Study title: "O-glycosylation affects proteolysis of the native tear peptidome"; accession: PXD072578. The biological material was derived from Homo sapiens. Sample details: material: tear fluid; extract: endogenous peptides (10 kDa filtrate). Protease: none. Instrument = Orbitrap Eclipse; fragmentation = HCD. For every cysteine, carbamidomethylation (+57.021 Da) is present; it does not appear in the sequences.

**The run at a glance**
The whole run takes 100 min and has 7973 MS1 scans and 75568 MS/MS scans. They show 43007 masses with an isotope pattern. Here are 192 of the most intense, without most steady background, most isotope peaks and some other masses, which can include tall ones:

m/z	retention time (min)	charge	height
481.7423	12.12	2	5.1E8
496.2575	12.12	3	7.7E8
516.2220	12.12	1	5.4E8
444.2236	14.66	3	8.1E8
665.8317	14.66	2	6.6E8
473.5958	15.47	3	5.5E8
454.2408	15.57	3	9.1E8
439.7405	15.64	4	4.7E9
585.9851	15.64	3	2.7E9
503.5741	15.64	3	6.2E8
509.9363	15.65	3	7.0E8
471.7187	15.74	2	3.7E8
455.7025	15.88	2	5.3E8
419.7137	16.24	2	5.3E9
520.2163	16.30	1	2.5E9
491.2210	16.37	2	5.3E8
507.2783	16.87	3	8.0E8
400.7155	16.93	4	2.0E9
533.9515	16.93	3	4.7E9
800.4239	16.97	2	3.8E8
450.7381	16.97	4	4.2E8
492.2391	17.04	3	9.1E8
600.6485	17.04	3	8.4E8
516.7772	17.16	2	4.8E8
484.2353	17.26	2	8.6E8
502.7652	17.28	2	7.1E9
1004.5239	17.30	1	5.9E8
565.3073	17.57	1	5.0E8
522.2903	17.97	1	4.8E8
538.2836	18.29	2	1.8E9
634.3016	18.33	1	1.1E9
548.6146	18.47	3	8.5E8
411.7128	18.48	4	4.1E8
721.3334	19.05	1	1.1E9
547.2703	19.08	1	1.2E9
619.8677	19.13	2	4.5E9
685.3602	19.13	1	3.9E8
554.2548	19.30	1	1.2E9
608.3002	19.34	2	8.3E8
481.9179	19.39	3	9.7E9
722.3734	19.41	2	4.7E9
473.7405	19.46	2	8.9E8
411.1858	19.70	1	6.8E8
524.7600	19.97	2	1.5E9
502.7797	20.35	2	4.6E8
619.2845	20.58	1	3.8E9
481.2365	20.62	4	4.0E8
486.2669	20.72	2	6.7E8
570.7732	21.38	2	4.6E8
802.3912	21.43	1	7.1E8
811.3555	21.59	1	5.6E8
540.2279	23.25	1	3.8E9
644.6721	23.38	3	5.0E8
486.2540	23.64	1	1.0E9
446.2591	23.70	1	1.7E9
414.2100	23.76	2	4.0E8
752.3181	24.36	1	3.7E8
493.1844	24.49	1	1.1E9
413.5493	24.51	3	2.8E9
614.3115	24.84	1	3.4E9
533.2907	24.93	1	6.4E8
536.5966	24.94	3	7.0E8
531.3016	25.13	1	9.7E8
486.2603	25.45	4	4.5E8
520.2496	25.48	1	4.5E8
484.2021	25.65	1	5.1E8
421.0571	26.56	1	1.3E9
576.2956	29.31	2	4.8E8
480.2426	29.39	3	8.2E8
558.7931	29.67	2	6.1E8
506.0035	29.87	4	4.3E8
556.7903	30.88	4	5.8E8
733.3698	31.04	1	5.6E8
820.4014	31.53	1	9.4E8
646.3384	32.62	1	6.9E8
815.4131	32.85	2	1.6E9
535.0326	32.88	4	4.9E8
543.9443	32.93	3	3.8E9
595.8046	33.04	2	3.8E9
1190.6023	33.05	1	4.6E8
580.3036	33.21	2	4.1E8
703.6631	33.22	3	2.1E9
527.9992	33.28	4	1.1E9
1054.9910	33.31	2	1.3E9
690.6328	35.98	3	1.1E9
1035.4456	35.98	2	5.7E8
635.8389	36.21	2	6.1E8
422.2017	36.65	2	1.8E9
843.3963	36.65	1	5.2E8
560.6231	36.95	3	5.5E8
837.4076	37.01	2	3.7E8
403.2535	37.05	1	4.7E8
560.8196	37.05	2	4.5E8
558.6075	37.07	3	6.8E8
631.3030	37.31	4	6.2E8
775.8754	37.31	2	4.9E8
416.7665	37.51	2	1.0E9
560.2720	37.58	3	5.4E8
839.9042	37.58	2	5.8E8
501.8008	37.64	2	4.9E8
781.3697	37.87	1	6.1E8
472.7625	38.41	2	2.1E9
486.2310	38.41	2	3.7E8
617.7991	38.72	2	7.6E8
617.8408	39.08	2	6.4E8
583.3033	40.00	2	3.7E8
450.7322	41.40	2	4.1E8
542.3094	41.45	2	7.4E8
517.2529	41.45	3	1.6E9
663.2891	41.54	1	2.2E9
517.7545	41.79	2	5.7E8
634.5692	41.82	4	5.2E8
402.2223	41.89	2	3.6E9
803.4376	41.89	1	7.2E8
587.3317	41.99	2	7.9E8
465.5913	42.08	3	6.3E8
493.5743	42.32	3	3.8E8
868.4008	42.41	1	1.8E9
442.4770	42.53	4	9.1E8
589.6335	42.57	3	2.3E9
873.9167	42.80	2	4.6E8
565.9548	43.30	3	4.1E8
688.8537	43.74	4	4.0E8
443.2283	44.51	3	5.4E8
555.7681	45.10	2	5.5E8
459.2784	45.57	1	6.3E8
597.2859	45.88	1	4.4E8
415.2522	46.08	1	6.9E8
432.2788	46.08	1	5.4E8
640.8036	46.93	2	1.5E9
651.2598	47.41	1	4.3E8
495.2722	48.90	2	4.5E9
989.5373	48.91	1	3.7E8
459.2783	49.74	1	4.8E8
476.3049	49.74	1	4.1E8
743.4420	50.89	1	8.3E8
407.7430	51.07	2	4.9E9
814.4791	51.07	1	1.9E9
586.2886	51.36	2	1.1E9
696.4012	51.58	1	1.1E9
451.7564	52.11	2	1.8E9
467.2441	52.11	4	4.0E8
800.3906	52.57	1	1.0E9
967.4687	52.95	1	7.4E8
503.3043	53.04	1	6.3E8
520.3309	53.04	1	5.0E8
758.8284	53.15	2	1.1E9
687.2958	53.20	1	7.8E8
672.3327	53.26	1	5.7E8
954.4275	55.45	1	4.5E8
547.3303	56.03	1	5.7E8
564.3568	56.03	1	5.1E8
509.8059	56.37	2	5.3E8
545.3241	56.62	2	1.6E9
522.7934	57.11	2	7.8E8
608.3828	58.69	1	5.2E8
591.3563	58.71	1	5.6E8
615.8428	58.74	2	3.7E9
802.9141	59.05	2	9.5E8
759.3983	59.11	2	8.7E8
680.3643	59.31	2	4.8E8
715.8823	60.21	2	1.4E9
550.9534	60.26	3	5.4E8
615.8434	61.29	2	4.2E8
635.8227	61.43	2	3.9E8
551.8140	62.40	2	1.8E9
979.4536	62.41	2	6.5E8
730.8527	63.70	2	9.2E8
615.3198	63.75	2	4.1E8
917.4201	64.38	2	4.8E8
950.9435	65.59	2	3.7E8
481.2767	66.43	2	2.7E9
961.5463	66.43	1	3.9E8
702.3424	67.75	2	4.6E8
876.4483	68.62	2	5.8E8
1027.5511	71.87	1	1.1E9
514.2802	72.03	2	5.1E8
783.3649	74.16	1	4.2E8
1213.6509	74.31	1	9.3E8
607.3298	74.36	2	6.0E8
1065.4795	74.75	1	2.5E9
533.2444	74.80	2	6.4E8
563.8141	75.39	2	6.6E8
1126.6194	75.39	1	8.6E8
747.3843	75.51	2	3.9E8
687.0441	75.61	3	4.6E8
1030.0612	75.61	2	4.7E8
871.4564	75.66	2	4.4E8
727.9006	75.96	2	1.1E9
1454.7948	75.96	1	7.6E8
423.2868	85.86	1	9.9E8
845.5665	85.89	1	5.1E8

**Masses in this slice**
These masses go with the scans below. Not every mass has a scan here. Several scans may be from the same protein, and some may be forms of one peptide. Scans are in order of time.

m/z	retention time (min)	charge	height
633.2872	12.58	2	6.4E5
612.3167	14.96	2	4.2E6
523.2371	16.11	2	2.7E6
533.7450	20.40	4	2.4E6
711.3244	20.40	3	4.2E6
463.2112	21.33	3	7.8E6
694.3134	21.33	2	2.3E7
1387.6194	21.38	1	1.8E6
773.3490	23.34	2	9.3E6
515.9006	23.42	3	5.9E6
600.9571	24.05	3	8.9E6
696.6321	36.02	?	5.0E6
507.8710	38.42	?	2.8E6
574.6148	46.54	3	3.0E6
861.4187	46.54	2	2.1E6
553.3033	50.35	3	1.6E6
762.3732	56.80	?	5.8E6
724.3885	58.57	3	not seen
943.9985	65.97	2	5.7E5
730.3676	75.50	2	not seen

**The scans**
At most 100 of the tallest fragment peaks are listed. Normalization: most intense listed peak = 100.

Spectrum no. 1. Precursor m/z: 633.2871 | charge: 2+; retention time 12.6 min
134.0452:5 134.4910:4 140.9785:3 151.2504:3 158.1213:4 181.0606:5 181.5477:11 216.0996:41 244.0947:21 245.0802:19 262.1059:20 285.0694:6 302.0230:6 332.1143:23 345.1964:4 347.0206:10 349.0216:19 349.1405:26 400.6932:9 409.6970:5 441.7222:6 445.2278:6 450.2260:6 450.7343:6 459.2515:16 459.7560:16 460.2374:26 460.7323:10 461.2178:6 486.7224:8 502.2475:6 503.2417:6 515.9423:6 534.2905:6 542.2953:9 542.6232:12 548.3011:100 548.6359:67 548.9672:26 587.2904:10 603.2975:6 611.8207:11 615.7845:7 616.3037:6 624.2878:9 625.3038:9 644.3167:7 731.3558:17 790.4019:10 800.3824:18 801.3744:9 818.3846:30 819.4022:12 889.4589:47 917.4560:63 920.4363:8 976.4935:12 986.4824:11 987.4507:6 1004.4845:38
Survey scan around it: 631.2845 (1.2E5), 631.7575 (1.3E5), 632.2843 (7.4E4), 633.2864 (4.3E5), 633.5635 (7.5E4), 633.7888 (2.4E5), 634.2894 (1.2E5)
Candidates, best first:
  TSRNQGSSVSQD | confident
Peaks accounted for: 134.0452: y1, 244.0947: y2-H2O, 245.0802: y2-NH3, 262.1059: y2, 332.1143: y3-NH3, 345.1964: b3, 349.1405: y3, 400.6932: b8-H2O++, 409.6970: b8++, 450.2260: b9-H2O++, 587.2904: b5, 624.2878: precursor-H2O++, 644.3167: b6, 731.3558: b7, 800.3824: b8-H2O, 818.3846: b8, 889.4589: a9, 917.4560: b9, 976.4935: a10, 986.4824: b10-H2O, 987.4507: b10-NH3, 1004.4845: b10

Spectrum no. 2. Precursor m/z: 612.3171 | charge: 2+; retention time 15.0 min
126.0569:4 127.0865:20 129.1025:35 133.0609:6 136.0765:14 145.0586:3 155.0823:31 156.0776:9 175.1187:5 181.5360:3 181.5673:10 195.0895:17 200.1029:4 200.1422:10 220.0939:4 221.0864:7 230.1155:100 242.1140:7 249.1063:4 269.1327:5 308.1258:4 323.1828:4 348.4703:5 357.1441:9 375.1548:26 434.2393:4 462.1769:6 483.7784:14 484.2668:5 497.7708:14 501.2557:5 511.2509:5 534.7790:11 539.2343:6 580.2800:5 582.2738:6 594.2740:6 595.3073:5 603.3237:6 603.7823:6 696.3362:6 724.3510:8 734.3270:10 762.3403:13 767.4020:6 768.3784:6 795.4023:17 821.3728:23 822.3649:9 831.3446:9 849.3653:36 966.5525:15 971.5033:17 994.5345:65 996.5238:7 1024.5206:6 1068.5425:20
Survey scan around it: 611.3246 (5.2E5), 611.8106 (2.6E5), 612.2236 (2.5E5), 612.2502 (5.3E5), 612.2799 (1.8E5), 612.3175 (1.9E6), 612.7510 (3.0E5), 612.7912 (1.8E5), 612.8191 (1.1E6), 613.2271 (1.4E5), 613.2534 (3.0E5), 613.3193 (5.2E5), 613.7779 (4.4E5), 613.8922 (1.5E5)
Candidates, best first: no confident match

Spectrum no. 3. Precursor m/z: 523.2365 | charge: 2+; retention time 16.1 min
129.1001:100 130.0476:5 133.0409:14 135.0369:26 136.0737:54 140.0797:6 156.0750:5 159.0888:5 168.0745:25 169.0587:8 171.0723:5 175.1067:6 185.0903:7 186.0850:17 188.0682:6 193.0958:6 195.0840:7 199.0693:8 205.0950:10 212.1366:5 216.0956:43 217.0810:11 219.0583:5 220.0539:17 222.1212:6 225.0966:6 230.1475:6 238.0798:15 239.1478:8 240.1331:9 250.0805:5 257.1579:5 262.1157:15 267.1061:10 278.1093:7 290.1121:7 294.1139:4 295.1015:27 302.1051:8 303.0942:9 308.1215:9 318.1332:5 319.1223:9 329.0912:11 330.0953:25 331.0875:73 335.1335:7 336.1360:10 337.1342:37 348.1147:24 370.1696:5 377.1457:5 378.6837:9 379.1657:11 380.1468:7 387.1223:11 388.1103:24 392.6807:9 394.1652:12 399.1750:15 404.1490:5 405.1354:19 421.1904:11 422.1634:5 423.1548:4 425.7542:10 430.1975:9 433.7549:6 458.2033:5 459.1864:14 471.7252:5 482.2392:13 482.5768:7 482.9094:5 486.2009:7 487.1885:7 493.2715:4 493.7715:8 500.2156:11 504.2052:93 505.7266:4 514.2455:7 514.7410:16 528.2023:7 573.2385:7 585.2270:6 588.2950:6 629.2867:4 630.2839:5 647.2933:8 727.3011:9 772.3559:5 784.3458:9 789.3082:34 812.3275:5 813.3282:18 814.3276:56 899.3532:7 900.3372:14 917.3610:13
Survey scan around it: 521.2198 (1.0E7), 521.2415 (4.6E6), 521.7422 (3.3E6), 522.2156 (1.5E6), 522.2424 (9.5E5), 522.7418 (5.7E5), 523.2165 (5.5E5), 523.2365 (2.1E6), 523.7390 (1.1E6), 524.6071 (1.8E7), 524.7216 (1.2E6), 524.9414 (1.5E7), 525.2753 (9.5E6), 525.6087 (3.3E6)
Candidates, best first:
  KQSESSHGW | confident
Peaks accounted for: 159.0888: immonium W, 205.0950: y1, 239.1478: b2-H2O, 240.1331: b2-NH3, 257.1579: b2, 262.1157: y2, 392.6807: b7++, 399.1750: y3, 421.1904: b8++, 459.1864: y8++, 486.2009: y4, 573.2385: y5, 629.2867: b6-H2O, 647.2933: b6, 784.3458: b7, 789.3082: y7, 899.3532: y8-H2O, 900.3372: y8-NH3, 917.3610: y8

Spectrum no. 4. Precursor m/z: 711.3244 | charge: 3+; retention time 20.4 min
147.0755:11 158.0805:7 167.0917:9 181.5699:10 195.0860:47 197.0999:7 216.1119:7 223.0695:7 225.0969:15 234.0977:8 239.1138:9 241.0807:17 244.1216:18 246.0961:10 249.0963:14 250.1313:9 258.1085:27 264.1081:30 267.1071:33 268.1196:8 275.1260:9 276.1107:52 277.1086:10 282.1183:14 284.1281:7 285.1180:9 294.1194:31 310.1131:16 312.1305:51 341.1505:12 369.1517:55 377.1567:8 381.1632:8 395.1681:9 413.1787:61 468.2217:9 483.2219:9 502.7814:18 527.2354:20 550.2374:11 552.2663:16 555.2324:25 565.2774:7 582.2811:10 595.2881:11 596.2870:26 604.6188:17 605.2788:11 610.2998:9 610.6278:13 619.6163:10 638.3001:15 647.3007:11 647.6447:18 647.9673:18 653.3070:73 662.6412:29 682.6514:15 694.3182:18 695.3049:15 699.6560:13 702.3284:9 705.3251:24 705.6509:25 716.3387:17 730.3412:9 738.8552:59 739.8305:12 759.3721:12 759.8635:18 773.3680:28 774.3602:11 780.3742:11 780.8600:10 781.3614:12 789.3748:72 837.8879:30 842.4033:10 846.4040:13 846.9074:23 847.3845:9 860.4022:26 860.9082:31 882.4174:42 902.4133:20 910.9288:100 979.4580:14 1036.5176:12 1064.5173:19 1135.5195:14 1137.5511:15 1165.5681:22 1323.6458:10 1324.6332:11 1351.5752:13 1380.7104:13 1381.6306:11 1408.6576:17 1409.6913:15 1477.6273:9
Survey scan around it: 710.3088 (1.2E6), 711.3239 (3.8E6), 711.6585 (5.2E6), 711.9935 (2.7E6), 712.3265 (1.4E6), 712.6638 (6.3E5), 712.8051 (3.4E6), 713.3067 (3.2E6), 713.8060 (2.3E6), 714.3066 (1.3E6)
Candidates, best first:
  SSHGWTGPSTGVRQGSHHEQ | probable
Peaks accounted for: 147.0755: y1, 167.0917: int. HG-CO, 195.0860: int. HG, 225.0969: int. SH, 258.1085: y2-H2O, 264.1081: int. SHG-H2O, 267.1071: y4-NH3++, 275.1260: int. HH, 282.1183: int. SHG, 294.1194: b3-H2O, 312.1305: b3, 369.1517: b4, 395.1681: y3-H2O, 413.1787: y3, 527.2354: a5, 550.2374: y4, 555.2324: b5, 647.3007: b13-NH3++, 653.3070: y12-NH3++, 705.3251: precursor-H2O+++, 705.6509: precursor-NH3+++, 730.3412: y14-NH3++, 738.8552: y14++, 780.3742: y15-H2O++, 780.8600: y15-NH3++, 781.3614: y15-NH3++ M+1, 789.3748: y15++, 860.4022: b17++, 860.9082: b17++ M+1, 882.4174: y16++, 902.4133: y17-NH3++, 910.9288: y17++, 979.4580: y18++

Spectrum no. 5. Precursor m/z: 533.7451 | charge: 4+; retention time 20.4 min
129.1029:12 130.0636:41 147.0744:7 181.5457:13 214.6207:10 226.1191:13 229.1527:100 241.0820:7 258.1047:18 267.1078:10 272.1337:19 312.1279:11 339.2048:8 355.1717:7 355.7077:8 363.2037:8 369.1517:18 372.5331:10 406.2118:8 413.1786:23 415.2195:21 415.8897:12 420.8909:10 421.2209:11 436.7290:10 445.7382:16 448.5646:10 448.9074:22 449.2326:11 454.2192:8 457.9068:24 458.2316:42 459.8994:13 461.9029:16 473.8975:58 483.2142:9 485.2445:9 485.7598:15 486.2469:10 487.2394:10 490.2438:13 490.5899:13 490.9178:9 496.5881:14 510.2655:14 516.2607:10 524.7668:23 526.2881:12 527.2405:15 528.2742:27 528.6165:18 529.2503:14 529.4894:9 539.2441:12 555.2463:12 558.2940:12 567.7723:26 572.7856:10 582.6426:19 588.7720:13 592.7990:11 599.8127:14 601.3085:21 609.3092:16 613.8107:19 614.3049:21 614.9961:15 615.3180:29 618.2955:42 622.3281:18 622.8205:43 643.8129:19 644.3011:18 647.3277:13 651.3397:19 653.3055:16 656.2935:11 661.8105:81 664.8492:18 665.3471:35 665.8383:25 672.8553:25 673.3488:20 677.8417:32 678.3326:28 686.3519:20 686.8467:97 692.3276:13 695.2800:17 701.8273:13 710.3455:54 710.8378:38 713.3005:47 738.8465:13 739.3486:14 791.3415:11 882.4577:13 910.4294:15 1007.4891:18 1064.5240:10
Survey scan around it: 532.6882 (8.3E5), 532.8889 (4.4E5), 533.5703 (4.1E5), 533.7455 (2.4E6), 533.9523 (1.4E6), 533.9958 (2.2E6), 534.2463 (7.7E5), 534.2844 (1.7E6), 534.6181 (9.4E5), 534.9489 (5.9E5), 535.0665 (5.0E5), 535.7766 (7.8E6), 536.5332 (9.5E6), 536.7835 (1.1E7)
Same neutral mass as scan 4, in a different charge state and at about the same time. Recurring here: that scan's b3, b4, y1, y3 and y14++.
Candidates, best first:
  SSHGWTGPSTGVRQGSHHEQ | confident
Peaks accounted for: 147.0744: y1, 258.1047: y2-H2O, 267.1078: y4-NH3++, 312.1279: b3, 369.1517: b4, 413.1786: y3, 473.8975: y13+++, 529.2503: precursor-H2O++++, 529.4894: precursor-NH3++++, 567.7723: y10++, 618.2955: y11++, 653.3055: y18+++, 661.8105: y12++, 695.2800: b7-H2O, 701.8273: y13-NH3++, 710.3455: y13++, 710.8378: b14-H2O++, 713.3005: b7, 738.8465: y14++, 739.3486: b15-H2O++

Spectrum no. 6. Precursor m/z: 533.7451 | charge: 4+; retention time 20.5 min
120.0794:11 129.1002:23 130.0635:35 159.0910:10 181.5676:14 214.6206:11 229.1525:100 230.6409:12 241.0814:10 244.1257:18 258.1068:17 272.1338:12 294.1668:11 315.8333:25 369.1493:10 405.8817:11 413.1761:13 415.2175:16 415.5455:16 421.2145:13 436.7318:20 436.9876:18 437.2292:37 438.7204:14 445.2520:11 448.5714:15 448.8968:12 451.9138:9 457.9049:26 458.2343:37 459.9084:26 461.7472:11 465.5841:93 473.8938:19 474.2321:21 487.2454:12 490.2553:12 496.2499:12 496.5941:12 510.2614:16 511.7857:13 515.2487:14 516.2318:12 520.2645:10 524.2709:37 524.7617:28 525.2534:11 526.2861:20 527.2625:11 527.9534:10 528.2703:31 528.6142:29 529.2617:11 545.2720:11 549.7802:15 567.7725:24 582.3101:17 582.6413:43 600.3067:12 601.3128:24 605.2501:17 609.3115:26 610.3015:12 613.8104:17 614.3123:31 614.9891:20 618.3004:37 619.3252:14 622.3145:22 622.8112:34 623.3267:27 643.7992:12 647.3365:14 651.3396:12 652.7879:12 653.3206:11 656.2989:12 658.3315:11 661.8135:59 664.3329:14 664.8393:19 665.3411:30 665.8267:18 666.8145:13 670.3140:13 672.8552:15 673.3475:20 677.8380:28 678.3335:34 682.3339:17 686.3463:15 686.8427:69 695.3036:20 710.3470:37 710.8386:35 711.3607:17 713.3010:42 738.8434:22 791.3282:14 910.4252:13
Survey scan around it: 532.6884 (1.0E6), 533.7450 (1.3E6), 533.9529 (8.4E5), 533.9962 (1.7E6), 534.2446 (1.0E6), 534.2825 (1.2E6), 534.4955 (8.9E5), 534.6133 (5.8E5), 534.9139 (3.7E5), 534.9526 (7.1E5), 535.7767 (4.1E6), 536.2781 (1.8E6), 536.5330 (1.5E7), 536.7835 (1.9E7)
The same precursor as scan 5 and at about the same time. Recurring here: that scan's b7, y3, y10++, y11++, y12++, y13++, y13+++ and y14++.
Candidates, best first:
  SSHGWTGPSTGVRQGSHHEQ | probable
Peaks accounted for: 159.0910: immonium W, 258.1068: y2-H2O, 369.1493: b4, 413.1761: y3, 473.8938: y13+++, 474.2321: y13+++ M+1, 567.7725: y10++, 618.3004: y11++, 661.8135: y12++, 710.3470: y13++, 710.8386: b14-H2O++, 713.3010: b7, 738.8434: y14++

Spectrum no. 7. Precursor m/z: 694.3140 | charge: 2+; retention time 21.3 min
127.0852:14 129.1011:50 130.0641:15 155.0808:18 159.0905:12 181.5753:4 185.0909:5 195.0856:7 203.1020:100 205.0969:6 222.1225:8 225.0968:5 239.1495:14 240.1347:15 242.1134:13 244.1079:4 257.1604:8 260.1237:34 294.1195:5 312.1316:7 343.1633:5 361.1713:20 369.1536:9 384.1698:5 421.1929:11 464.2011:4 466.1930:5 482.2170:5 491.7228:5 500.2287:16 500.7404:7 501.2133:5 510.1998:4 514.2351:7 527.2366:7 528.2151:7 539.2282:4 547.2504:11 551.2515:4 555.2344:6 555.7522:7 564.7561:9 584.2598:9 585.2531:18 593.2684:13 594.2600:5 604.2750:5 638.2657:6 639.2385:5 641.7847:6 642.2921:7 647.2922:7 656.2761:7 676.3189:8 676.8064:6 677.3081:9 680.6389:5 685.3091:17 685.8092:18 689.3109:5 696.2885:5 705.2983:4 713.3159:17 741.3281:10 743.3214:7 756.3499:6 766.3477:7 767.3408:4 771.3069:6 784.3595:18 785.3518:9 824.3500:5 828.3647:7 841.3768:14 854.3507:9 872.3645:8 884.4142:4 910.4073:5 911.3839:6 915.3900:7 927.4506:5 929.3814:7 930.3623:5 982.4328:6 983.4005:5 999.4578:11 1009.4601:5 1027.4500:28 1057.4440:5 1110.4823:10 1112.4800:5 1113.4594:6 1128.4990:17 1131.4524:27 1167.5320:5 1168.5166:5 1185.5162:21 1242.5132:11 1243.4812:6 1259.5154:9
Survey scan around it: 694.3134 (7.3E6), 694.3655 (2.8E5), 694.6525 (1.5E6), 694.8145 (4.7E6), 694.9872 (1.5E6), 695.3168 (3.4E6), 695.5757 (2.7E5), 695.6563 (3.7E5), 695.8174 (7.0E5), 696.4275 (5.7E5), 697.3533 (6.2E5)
Compared with scan 3, the neutral mass is about 342.15 Da heavier. Recurring here: scan 3's b2, b6, b7 and b8++. Moved by the same mass: scan 3's y1 to 547.2504 (y5 here), y2 to 604.2750 (y6 here), y3 to 741.3281 (y7 here), y4 to 828.3647 (y8 here), y5 to 915.3900 (y9 here).
Candidates, best first:
  KQSESSHGWTGPS | confident
Peaks accounted for: 127.0852: int. GP-CO, 155.0808: int. GP, 159.0905: immonium W, 185.0909: y2-H2O, 195.0856: int. HG, 203.1020: y2, 225.0968: int. SH, 239.1495: b2-H2O, 240.1347: b2-NH3, 242.1134: y3-H2O, 244.1079: int. GW, 257.1604: b2, 260.1237: y3, 294.1195: int. SSH-H2O, 312.1316: int. SSH, 343.1633: y4-H2O, 361.1713: y4, 369.1536: int. SSHG, 384.1698: b7-NH3++, 421.1929: b8++, 482.2170: int. HGWT, 514.2351: b9++, 547.2504: y5, 555.7522: b10-H2O++, 564.7561: b10++, 584.2598: b11-H2O++, 593.2684: b11++, 604.2750: y6, 641.7847: b12++, 642.2921: b12++ M+1, 647.2922: b6, 685.3091: precursor-H2O++, 685.8092: precursor-NH3++, 741.3281: y7, 766.3477: b7-H2O, 767.3408: b7-NH3, 784.3595: b7, 824.3500: b8-NH3, 828.3647: y8, 841.3768: b8, 915.3900: y9, 999.4578: a9, 1009.4601: b9-H2O, 1027.4500: b9, 1110.4823: b10-H2O, 1113.4594: y11-H2O, 1128.4990: b10, 1131.4524: y11, 1167.5320: b11-H2O, 1168.5166: b11-NH3, 1185.5162: b11, 1242.5132: y12-NH3, 1259.5154: y12

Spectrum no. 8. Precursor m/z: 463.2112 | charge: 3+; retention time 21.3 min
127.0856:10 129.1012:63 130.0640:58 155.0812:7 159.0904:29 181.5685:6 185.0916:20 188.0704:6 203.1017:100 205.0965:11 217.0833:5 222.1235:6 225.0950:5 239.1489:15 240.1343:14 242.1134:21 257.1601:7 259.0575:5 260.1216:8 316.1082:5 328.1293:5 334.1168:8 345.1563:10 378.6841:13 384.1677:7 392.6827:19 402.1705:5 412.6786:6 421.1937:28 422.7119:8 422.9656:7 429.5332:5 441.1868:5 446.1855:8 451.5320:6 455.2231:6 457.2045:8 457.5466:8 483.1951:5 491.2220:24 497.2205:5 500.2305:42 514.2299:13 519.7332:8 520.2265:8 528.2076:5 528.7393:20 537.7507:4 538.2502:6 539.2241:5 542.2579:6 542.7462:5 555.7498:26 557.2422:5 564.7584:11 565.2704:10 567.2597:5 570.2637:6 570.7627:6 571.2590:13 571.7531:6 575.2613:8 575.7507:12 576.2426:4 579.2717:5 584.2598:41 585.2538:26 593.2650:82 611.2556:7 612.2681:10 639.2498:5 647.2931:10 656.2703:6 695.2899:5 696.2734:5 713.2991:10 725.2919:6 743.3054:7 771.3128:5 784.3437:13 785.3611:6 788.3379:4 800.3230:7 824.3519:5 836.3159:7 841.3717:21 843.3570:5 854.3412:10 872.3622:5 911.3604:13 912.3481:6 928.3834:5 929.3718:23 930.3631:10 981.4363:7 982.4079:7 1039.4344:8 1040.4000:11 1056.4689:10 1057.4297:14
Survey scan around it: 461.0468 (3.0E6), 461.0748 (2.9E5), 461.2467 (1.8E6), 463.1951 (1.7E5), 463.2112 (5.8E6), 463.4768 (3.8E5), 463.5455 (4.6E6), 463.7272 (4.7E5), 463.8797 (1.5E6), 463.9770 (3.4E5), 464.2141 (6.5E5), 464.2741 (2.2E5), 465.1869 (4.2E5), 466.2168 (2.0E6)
Same neutral mass as scan 7, in a different charge state and at about the same time. The peaks in common include scan 7's b7, b8, b8++, b9++, b10++, b11++, y2 and y3.
Candidates, best first:
  KQSESSHGWTGPS | confident
Peaks accounted for: 127.0856: int. GP-CO, 155.0812: int. GP, 159.0904: immonium W, 185.0916: y2-H2O, 203.1017: y2, 225.0950: int. SH, 239.1489: b2-H2O, 240.1343: b2-NH3, 242.1134: y3-H2O, 257.1601: b2, 260.1216: y3, 345.1563: int. GWT, 384.1677: b7-NH3++, 392.6827: b7++, 412.6786: b8-NH3++, 421.1937: b8++, 455.2231: b4-H2O, 457.2045: precursor-H2O+++, 514.2299: b9++, 542.2579: b5-H2O, 555.7498: b10-H2O++, 557.2422: y11-H2O++, 564.7584: b10++, 584.2598: b11-H2O++, 593.2650: b11++, 647.2931: b6, 784.3437: b7, 824.3519: b8-NH3, 841.3717: b8

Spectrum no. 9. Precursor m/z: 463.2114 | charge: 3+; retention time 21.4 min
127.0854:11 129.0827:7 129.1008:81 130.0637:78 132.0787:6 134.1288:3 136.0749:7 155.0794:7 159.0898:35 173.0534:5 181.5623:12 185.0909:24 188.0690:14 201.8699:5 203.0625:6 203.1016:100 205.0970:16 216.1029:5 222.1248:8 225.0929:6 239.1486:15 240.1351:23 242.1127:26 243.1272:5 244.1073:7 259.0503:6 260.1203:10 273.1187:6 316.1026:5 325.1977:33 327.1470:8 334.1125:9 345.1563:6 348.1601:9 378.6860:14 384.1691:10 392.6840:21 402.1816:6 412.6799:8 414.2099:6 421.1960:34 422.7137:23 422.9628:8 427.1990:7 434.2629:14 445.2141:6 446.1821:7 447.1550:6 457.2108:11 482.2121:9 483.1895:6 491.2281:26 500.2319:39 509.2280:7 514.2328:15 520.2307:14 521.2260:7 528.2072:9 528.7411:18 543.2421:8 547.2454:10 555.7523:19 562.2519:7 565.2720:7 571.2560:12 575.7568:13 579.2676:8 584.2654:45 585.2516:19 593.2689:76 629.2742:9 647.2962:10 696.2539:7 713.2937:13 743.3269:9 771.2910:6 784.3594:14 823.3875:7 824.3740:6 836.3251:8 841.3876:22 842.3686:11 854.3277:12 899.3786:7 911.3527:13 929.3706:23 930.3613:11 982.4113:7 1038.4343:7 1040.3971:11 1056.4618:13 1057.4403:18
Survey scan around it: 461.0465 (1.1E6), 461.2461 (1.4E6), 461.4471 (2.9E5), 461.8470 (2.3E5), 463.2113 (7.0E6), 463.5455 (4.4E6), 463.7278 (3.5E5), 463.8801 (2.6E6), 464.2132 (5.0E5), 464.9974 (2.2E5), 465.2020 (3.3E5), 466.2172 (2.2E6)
Same precursor as scan 8 and at about the same time. Recurring here: that scan's b7, b7++, b8, b8++, b9++, b11++, y2 and y3.
Candidates, best first:
  KQSESSHGWTGPS | confident
Peaks accounted for: 129.0827: b2++, 159.0898: immonium W, 185.0909: y2-H2O, 203.1016: y2, 239.1486: b2-H2O, 240.1351: b2-NH3, 242.1127: y3-H2O, 260.1203: y3, 327.1470: int. GWT-H2O, 345.1563: int. GWT, 384.1691: b7-NH3++, 392.6840: b7++, 412.6799: b8-NH3++, 421.1960: b8++, 457.2108: precursor-H2O+++, 482.2121: int. HGWT, 514.2328: b9++, 543.2421: b5-NH3, 547.2454: y5, 555.7523: b10-H2O++, 584.2654: b11-H2O++, 593.2689: b11++, 647.2962: b6, 784.3594: b7, 841.3876: b8

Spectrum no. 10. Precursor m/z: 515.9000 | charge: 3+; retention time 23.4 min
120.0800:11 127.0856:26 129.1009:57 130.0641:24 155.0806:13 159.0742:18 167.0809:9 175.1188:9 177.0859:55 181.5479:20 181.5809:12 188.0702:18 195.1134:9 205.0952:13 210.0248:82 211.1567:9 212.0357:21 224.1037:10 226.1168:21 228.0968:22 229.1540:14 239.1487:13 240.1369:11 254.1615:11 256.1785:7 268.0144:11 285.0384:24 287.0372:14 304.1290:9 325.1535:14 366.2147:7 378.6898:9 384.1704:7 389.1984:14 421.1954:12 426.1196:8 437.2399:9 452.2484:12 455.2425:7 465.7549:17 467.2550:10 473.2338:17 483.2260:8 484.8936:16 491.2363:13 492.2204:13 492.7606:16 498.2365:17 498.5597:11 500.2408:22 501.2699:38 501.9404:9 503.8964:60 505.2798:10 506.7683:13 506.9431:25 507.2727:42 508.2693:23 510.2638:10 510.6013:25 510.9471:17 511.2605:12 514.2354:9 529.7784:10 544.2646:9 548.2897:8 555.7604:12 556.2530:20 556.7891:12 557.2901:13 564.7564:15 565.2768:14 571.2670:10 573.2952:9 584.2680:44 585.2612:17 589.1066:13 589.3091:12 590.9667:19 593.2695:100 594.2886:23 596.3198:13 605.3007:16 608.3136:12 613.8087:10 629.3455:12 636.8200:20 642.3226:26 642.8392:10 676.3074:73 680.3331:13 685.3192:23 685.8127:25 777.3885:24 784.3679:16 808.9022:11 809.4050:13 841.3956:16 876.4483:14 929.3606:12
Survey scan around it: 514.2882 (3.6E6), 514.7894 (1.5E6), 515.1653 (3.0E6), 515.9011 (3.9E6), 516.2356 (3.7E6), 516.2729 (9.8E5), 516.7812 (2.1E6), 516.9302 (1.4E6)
Against scan 7, the neutral mass is about 158.06 Da heavier. Shared peaks include scan 7's b7, b8, b8++, b9++, b10++ and b11++.
Candidates, best first:
  KQSESSHGWTGPSTG | confident
Peaks accounted for: 120.0800: b2-H2O++, 159.0742: y2-H2O, 177.0859: y2, 239.1487: b2-H2O, 240.1369: b2-NH3, 384.1704: b7-NH3++, 421.1954: b8++, 473.2338: b4, 514.2354: b9++, 555.7604: b10-H2O++, 556.2530: b10-NH3++, 564.7564: b10++, 584.2680: b11-H2O++, 593.2695: b11++, 676.3074: b13-H2O++, 685.3192: b13++, 784.3679: b7, 841.3956: b8

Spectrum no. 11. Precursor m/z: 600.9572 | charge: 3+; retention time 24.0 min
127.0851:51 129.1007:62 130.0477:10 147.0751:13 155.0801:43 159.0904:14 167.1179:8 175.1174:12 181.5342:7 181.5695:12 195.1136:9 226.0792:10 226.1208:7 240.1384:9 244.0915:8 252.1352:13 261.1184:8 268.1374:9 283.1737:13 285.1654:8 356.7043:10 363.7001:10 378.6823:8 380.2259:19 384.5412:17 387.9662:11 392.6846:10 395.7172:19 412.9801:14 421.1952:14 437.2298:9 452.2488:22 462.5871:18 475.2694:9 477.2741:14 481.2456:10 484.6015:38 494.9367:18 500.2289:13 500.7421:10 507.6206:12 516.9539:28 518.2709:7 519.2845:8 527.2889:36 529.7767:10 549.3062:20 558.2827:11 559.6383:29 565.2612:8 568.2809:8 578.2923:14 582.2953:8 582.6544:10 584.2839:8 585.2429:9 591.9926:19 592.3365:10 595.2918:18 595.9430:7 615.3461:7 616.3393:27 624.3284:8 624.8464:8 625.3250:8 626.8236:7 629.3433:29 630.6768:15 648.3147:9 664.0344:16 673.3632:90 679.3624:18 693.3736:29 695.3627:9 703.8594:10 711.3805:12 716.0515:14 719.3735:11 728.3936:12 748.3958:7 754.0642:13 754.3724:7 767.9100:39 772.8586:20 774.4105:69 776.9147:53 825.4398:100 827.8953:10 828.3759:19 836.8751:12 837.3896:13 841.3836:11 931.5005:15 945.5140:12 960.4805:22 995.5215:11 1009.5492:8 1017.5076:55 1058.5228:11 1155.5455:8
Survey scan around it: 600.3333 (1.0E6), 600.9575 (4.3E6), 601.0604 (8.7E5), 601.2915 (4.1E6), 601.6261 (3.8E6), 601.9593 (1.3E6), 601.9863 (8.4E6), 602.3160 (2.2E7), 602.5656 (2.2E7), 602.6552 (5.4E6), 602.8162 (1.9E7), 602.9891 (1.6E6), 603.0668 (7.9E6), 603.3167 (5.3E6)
Against scan 7, the neutral mass is about 413.24 Da heavier. The peaks in common include scan 7's b8 and b8++. Moved by the same mass: scan 7's y2 to 616.3393 (y6 here), y3 to 673.3632 (y7 here), y4 to 774.4105 (y8 here), y5 to 960.4805 (y9 here), y6 to 1017.5076 (y10 here).
Candidates, best first:
  KQSESSHGWTGPSTGVR | confident
Peaks accounted for: 159.0904: immonium W, 175.1174: y1, 240.1384: b2-NH3, 392.6846: b7++, 421.1952: b8++, 500.7421: y10-NH3++, 519.2845: y5, 595.2918: precursor-NH3+++, 616.3393: y6, 673.3632: y7, 772.8586: y15++, 774.4105: y8, 827.8953: y16-H2O++, 828.3759: y16-NH3++, 836.8751: y16++, 841.3836: b8, 960.4805: y9, 1017.5076: y10

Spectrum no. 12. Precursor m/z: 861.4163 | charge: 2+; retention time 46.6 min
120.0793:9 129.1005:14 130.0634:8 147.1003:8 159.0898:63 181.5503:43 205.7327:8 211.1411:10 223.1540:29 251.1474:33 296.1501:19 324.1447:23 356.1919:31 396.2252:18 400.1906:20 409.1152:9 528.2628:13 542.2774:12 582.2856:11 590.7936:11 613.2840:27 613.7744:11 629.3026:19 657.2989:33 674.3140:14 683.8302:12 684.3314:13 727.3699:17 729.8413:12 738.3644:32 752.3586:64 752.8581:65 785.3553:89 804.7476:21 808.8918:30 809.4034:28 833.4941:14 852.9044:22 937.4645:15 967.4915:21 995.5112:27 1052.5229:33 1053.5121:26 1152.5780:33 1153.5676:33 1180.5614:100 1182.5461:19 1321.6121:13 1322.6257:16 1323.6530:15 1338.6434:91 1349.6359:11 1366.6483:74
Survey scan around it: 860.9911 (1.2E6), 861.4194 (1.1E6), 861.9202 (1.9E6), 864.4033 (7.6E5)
Candidates, best first:
  RNEQEQPLGQWHLS | confident
Peaks accounted for: 159.0898: immonium W, 296.1501: int. WH-CO, 324.1447: int. WH, 356.1919: y3, 396.2252: int. QPLG, 400.1906: b3, 528.2628: b4, 542.2774: y4, 582.2856: b10-NH3++, 590.7936: b10++, 629.3026: a5, 657.2989: b5, 683.8302: b11++, 684.3314: b11++ M+1, 752.3586: b12++, 752.8581: b12++ M+1, 785.3553: b6, 808.8918: b13++, 852.9044: precursor-NH3++, 1052.5229: b9, 1152.5780: a10, 1180.5614: b10, 1322.6257: y11, 1349.6359: b11-NH3, 1366.6483: b11

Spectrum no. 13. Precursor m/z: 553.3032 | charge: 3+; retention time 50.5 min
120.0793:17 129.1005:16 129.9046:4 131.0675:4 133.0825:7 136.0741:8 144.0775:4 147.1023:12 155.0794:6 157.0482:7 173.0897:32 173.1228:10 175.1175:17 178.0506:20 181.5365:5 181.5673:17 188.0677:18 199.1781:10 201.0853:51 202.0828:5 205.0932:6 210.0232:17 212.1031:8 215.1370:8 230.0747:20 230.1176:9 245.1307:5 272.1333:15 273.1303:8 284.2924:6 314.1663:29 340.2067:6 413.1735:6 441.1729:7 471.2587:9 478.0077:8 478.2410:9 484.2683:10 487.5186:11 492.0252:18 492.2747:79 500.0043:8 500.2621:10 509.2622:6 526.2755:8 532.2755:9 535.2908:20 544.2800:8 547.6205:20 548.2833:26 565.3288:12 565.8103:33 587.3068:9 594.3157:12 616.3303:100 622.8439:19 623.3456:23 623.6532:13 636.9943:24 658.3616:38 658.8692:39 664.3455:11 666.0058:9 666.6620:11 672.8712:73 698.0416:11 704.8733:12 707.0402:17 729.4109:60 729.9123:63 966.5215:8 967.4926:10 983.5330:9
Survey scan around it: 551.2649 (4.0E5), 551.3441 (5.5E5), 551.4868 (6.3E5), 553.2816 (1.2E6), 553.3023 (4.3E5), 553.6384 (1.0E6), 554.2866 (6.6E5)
Candidates, best first:
  AELLTFPNSSPGLRR | probable
Peaks accounted for: 120.0793: immonium F, 155.0794: int. PG, 173.0897: a2, 175.1175: y1, 201.0853: b2, 202.0828: int. NS, 212.1031: int. PN, 215.1370: int. LT, 314.1663: b3, 492.2747: y9++, 547.6205: precursor-NH3+++, 565.8103: y10++, 616.3303: y11++, 664.3455: y12-NH3++, 672.8712: y12++, 729.4109: y13++, 729.9123: y13++ M+1, 966.5215: y9-NH3, 983.5330: y9

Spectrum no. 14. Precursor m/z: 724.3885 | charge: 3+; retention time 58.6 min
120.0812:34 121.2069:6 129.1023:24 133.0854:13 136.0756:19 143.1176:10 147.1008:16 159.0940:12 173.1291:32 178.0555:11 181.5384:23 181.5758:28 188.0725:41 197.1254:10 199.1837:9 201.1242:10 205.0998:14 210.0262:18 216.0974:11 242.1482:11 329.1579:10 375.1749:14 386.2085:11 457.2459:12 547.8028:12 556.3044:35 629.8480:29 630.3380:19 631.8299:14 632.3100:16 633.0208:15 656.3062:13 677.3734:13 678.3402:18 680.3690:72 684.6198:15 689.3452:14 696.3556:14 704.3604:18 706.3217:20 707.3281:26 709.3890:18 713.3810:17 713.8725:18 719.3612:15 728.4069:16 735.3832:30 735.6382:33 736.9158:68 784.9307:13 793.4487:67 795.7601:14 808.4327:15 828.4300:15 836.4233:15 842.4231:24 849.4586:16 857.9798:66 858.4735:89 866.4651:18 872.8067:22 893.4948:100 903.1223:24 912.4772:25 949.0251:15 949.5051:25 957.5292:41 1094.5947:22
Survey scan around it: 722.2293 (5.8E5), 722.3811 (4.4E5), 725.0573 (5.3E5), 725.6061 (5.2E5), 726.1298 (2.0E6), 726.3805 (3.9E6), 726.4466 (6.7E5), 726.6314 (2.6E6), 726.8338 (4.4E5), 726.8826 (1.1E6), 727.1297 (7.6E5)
Candidates, best first:
  SGIQAELLTFPNSSPGLRRQ | probable
Peaks accounted for: 120.0812: immonium F, 386.2085: b4, 457.2459: b5, 547.8028: y10-NH3++, 556.3044: y10++, 629.8480: y11++, 680.3690: y12++, 728.4069: y13-NH3++, 736.9158: y13++, 784.9307: y14-NH3++, 793.4487: y14++, 849.4586: y15-NH3++, 857.9798: y15++, 893.4948: y16++, 949.0251: y17-NH3++, 957.5292: y17++, 1094.5947: y10-NH3

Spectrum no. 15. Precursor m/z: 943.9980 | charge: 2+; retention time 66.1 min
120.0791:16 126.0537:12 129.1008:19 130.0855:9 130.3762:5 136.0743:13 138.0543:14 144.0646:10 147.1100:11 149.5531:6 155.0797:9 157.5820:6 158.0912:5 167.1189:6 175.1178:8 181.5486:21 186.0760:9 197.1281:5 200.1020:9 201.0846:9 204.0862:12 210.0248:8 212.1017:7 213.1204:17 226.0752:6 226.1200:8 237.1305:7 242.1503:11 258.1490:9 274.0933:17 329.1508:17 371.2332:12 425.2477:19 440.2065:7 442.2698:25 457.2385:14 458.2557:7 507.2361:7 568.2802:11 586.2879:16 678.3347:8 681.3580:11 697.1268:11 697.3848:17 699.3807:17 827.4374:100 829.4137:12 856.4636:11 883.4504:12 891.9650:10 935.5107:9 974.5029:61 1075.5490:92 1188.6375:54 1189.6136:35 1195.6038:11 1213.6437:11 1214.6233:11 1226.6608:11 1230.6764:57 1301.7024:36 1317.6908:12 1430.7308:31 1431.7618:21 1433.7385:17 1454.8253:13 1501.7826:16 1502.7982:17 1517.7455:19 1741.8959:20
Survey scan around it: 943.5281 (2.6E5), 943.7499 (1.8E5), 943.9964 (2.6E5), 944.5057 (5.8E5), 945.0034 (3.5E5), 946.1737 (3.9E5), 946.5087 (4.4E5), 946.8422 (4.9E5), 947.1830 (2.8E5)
Candidates, best first:
  SGIQAELLTFPNSSPGLR | confident
Peaks accounted for: 120.0791: immonium F, 155.0797: int. PG, 158.0912: y1-NH3, 175.1178: y1, 200.1020: int. QA, 201.0846: int. AE, 212.1017: int. PN, 242.1503: int. IQ, 258.1490: b3, 425.2477: y4-NH3, 440.2065: b5-NH3, 442.2698: y4, 457.2385: b5, 568.2802: b6-H2O, 586.2879: b6, 681.3580: b7-H2O, 699.3807: b7, 827.4374: y8, 891.9650: y17-NH3++, 974.5029: y9, 1075.5490: y10, 1188.6375: y11, 1301.7024: y12, 1501.7826: y14, 1502.7982: y14 M+1

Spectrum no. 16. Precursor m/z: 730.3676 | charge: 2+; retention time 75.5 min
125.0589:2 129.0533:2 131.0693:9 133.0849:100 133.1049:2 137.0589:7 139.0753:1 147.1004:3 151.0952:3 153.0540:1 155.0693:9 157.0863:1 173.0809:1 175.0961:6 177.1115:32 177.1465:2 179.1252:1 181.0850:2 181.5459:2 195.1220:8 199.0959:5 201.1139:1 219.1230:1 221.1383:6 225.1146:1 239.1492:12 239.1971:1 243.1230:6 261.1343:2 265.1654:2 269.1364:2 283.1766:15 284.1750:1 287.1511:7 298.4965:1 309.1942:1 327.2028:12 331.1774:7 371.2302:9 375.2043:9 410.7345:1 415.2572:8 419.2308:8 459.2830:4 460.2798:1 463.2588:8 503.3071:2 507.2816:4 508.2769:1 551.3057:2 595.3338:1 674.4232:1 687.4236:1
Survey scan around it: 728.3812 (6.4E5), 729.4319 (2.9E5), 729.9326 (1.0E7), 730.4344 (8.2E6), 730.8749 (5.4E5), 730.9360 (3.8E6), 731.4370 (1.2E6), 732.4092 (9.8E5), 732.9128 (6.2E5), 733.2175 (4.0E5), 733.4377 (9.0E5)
Candidates, best first: no reliable match

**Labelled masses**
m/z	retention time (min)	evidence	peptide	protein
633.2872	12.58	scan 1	TSRNQGSSVSQD	FLG, a contaminant
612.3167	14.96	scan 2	unknown	-
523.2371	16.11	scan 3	KQSESSHGW	FLG, a contaminant
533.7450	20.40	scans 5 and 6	SSHGWTGPSTGVRQGSHHEQ	FLG, a contaminant
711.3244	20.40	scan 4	SSHGWTGPSTGVRQGSHHEQ	FLG, a contaminant
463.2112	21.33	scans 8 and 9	KQSESSHGWTGPS	FLG, a contaminant
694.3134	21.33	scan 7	KQSESSHGWTGPS	FLG, a contaminant
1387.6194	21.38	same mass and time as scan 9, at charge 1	KQSESSHGWTGPS	FLG, a contaminant
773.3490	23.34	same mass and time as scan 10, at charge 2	KQSESSHGWTGPSTG	FLG, a contaminant
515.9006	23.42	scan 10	KQSESSHGWTGPSTG	FLG, a contaminant
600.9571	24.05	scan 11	KQSESSHGWTGPSTGVR	FLG, a contaminant
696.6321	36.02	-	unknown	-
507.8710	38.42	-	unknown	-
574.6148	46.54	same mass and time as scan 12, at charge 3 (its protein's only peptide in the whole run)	RNEQEQPLGQWHLS	QSOX1 (rests on one peptide)
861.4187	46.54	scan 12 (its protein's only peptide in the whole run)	RNEQEQPLGQWHLS	QSOX1 (rests on one peptide)
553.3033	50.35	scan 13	AELLTFPNSSPGLRR	CDH1
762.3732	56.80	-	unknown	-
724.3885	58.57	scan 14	SGIQAELLTFPNSSPGLRRQ	CDH1
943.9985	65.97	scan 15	SGIQAELLTFPNSSPGLR	CDH1
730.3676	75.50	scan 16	unknown	-

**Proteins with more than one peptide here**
- Scans 1, 3, 4, 5, 6, 7, 8, 9, 10 and 11: 6 peptides of Filaggrin (FLG, P20930), a common contaminant. These scans cover residues 613-624 and 801-824 of its 4061 residues.
- Scans 13, 14 and 15: 3 peptides of Cadherin-1 (CDH1, P12830). These scans cover residues 133-152 of its 882 residues.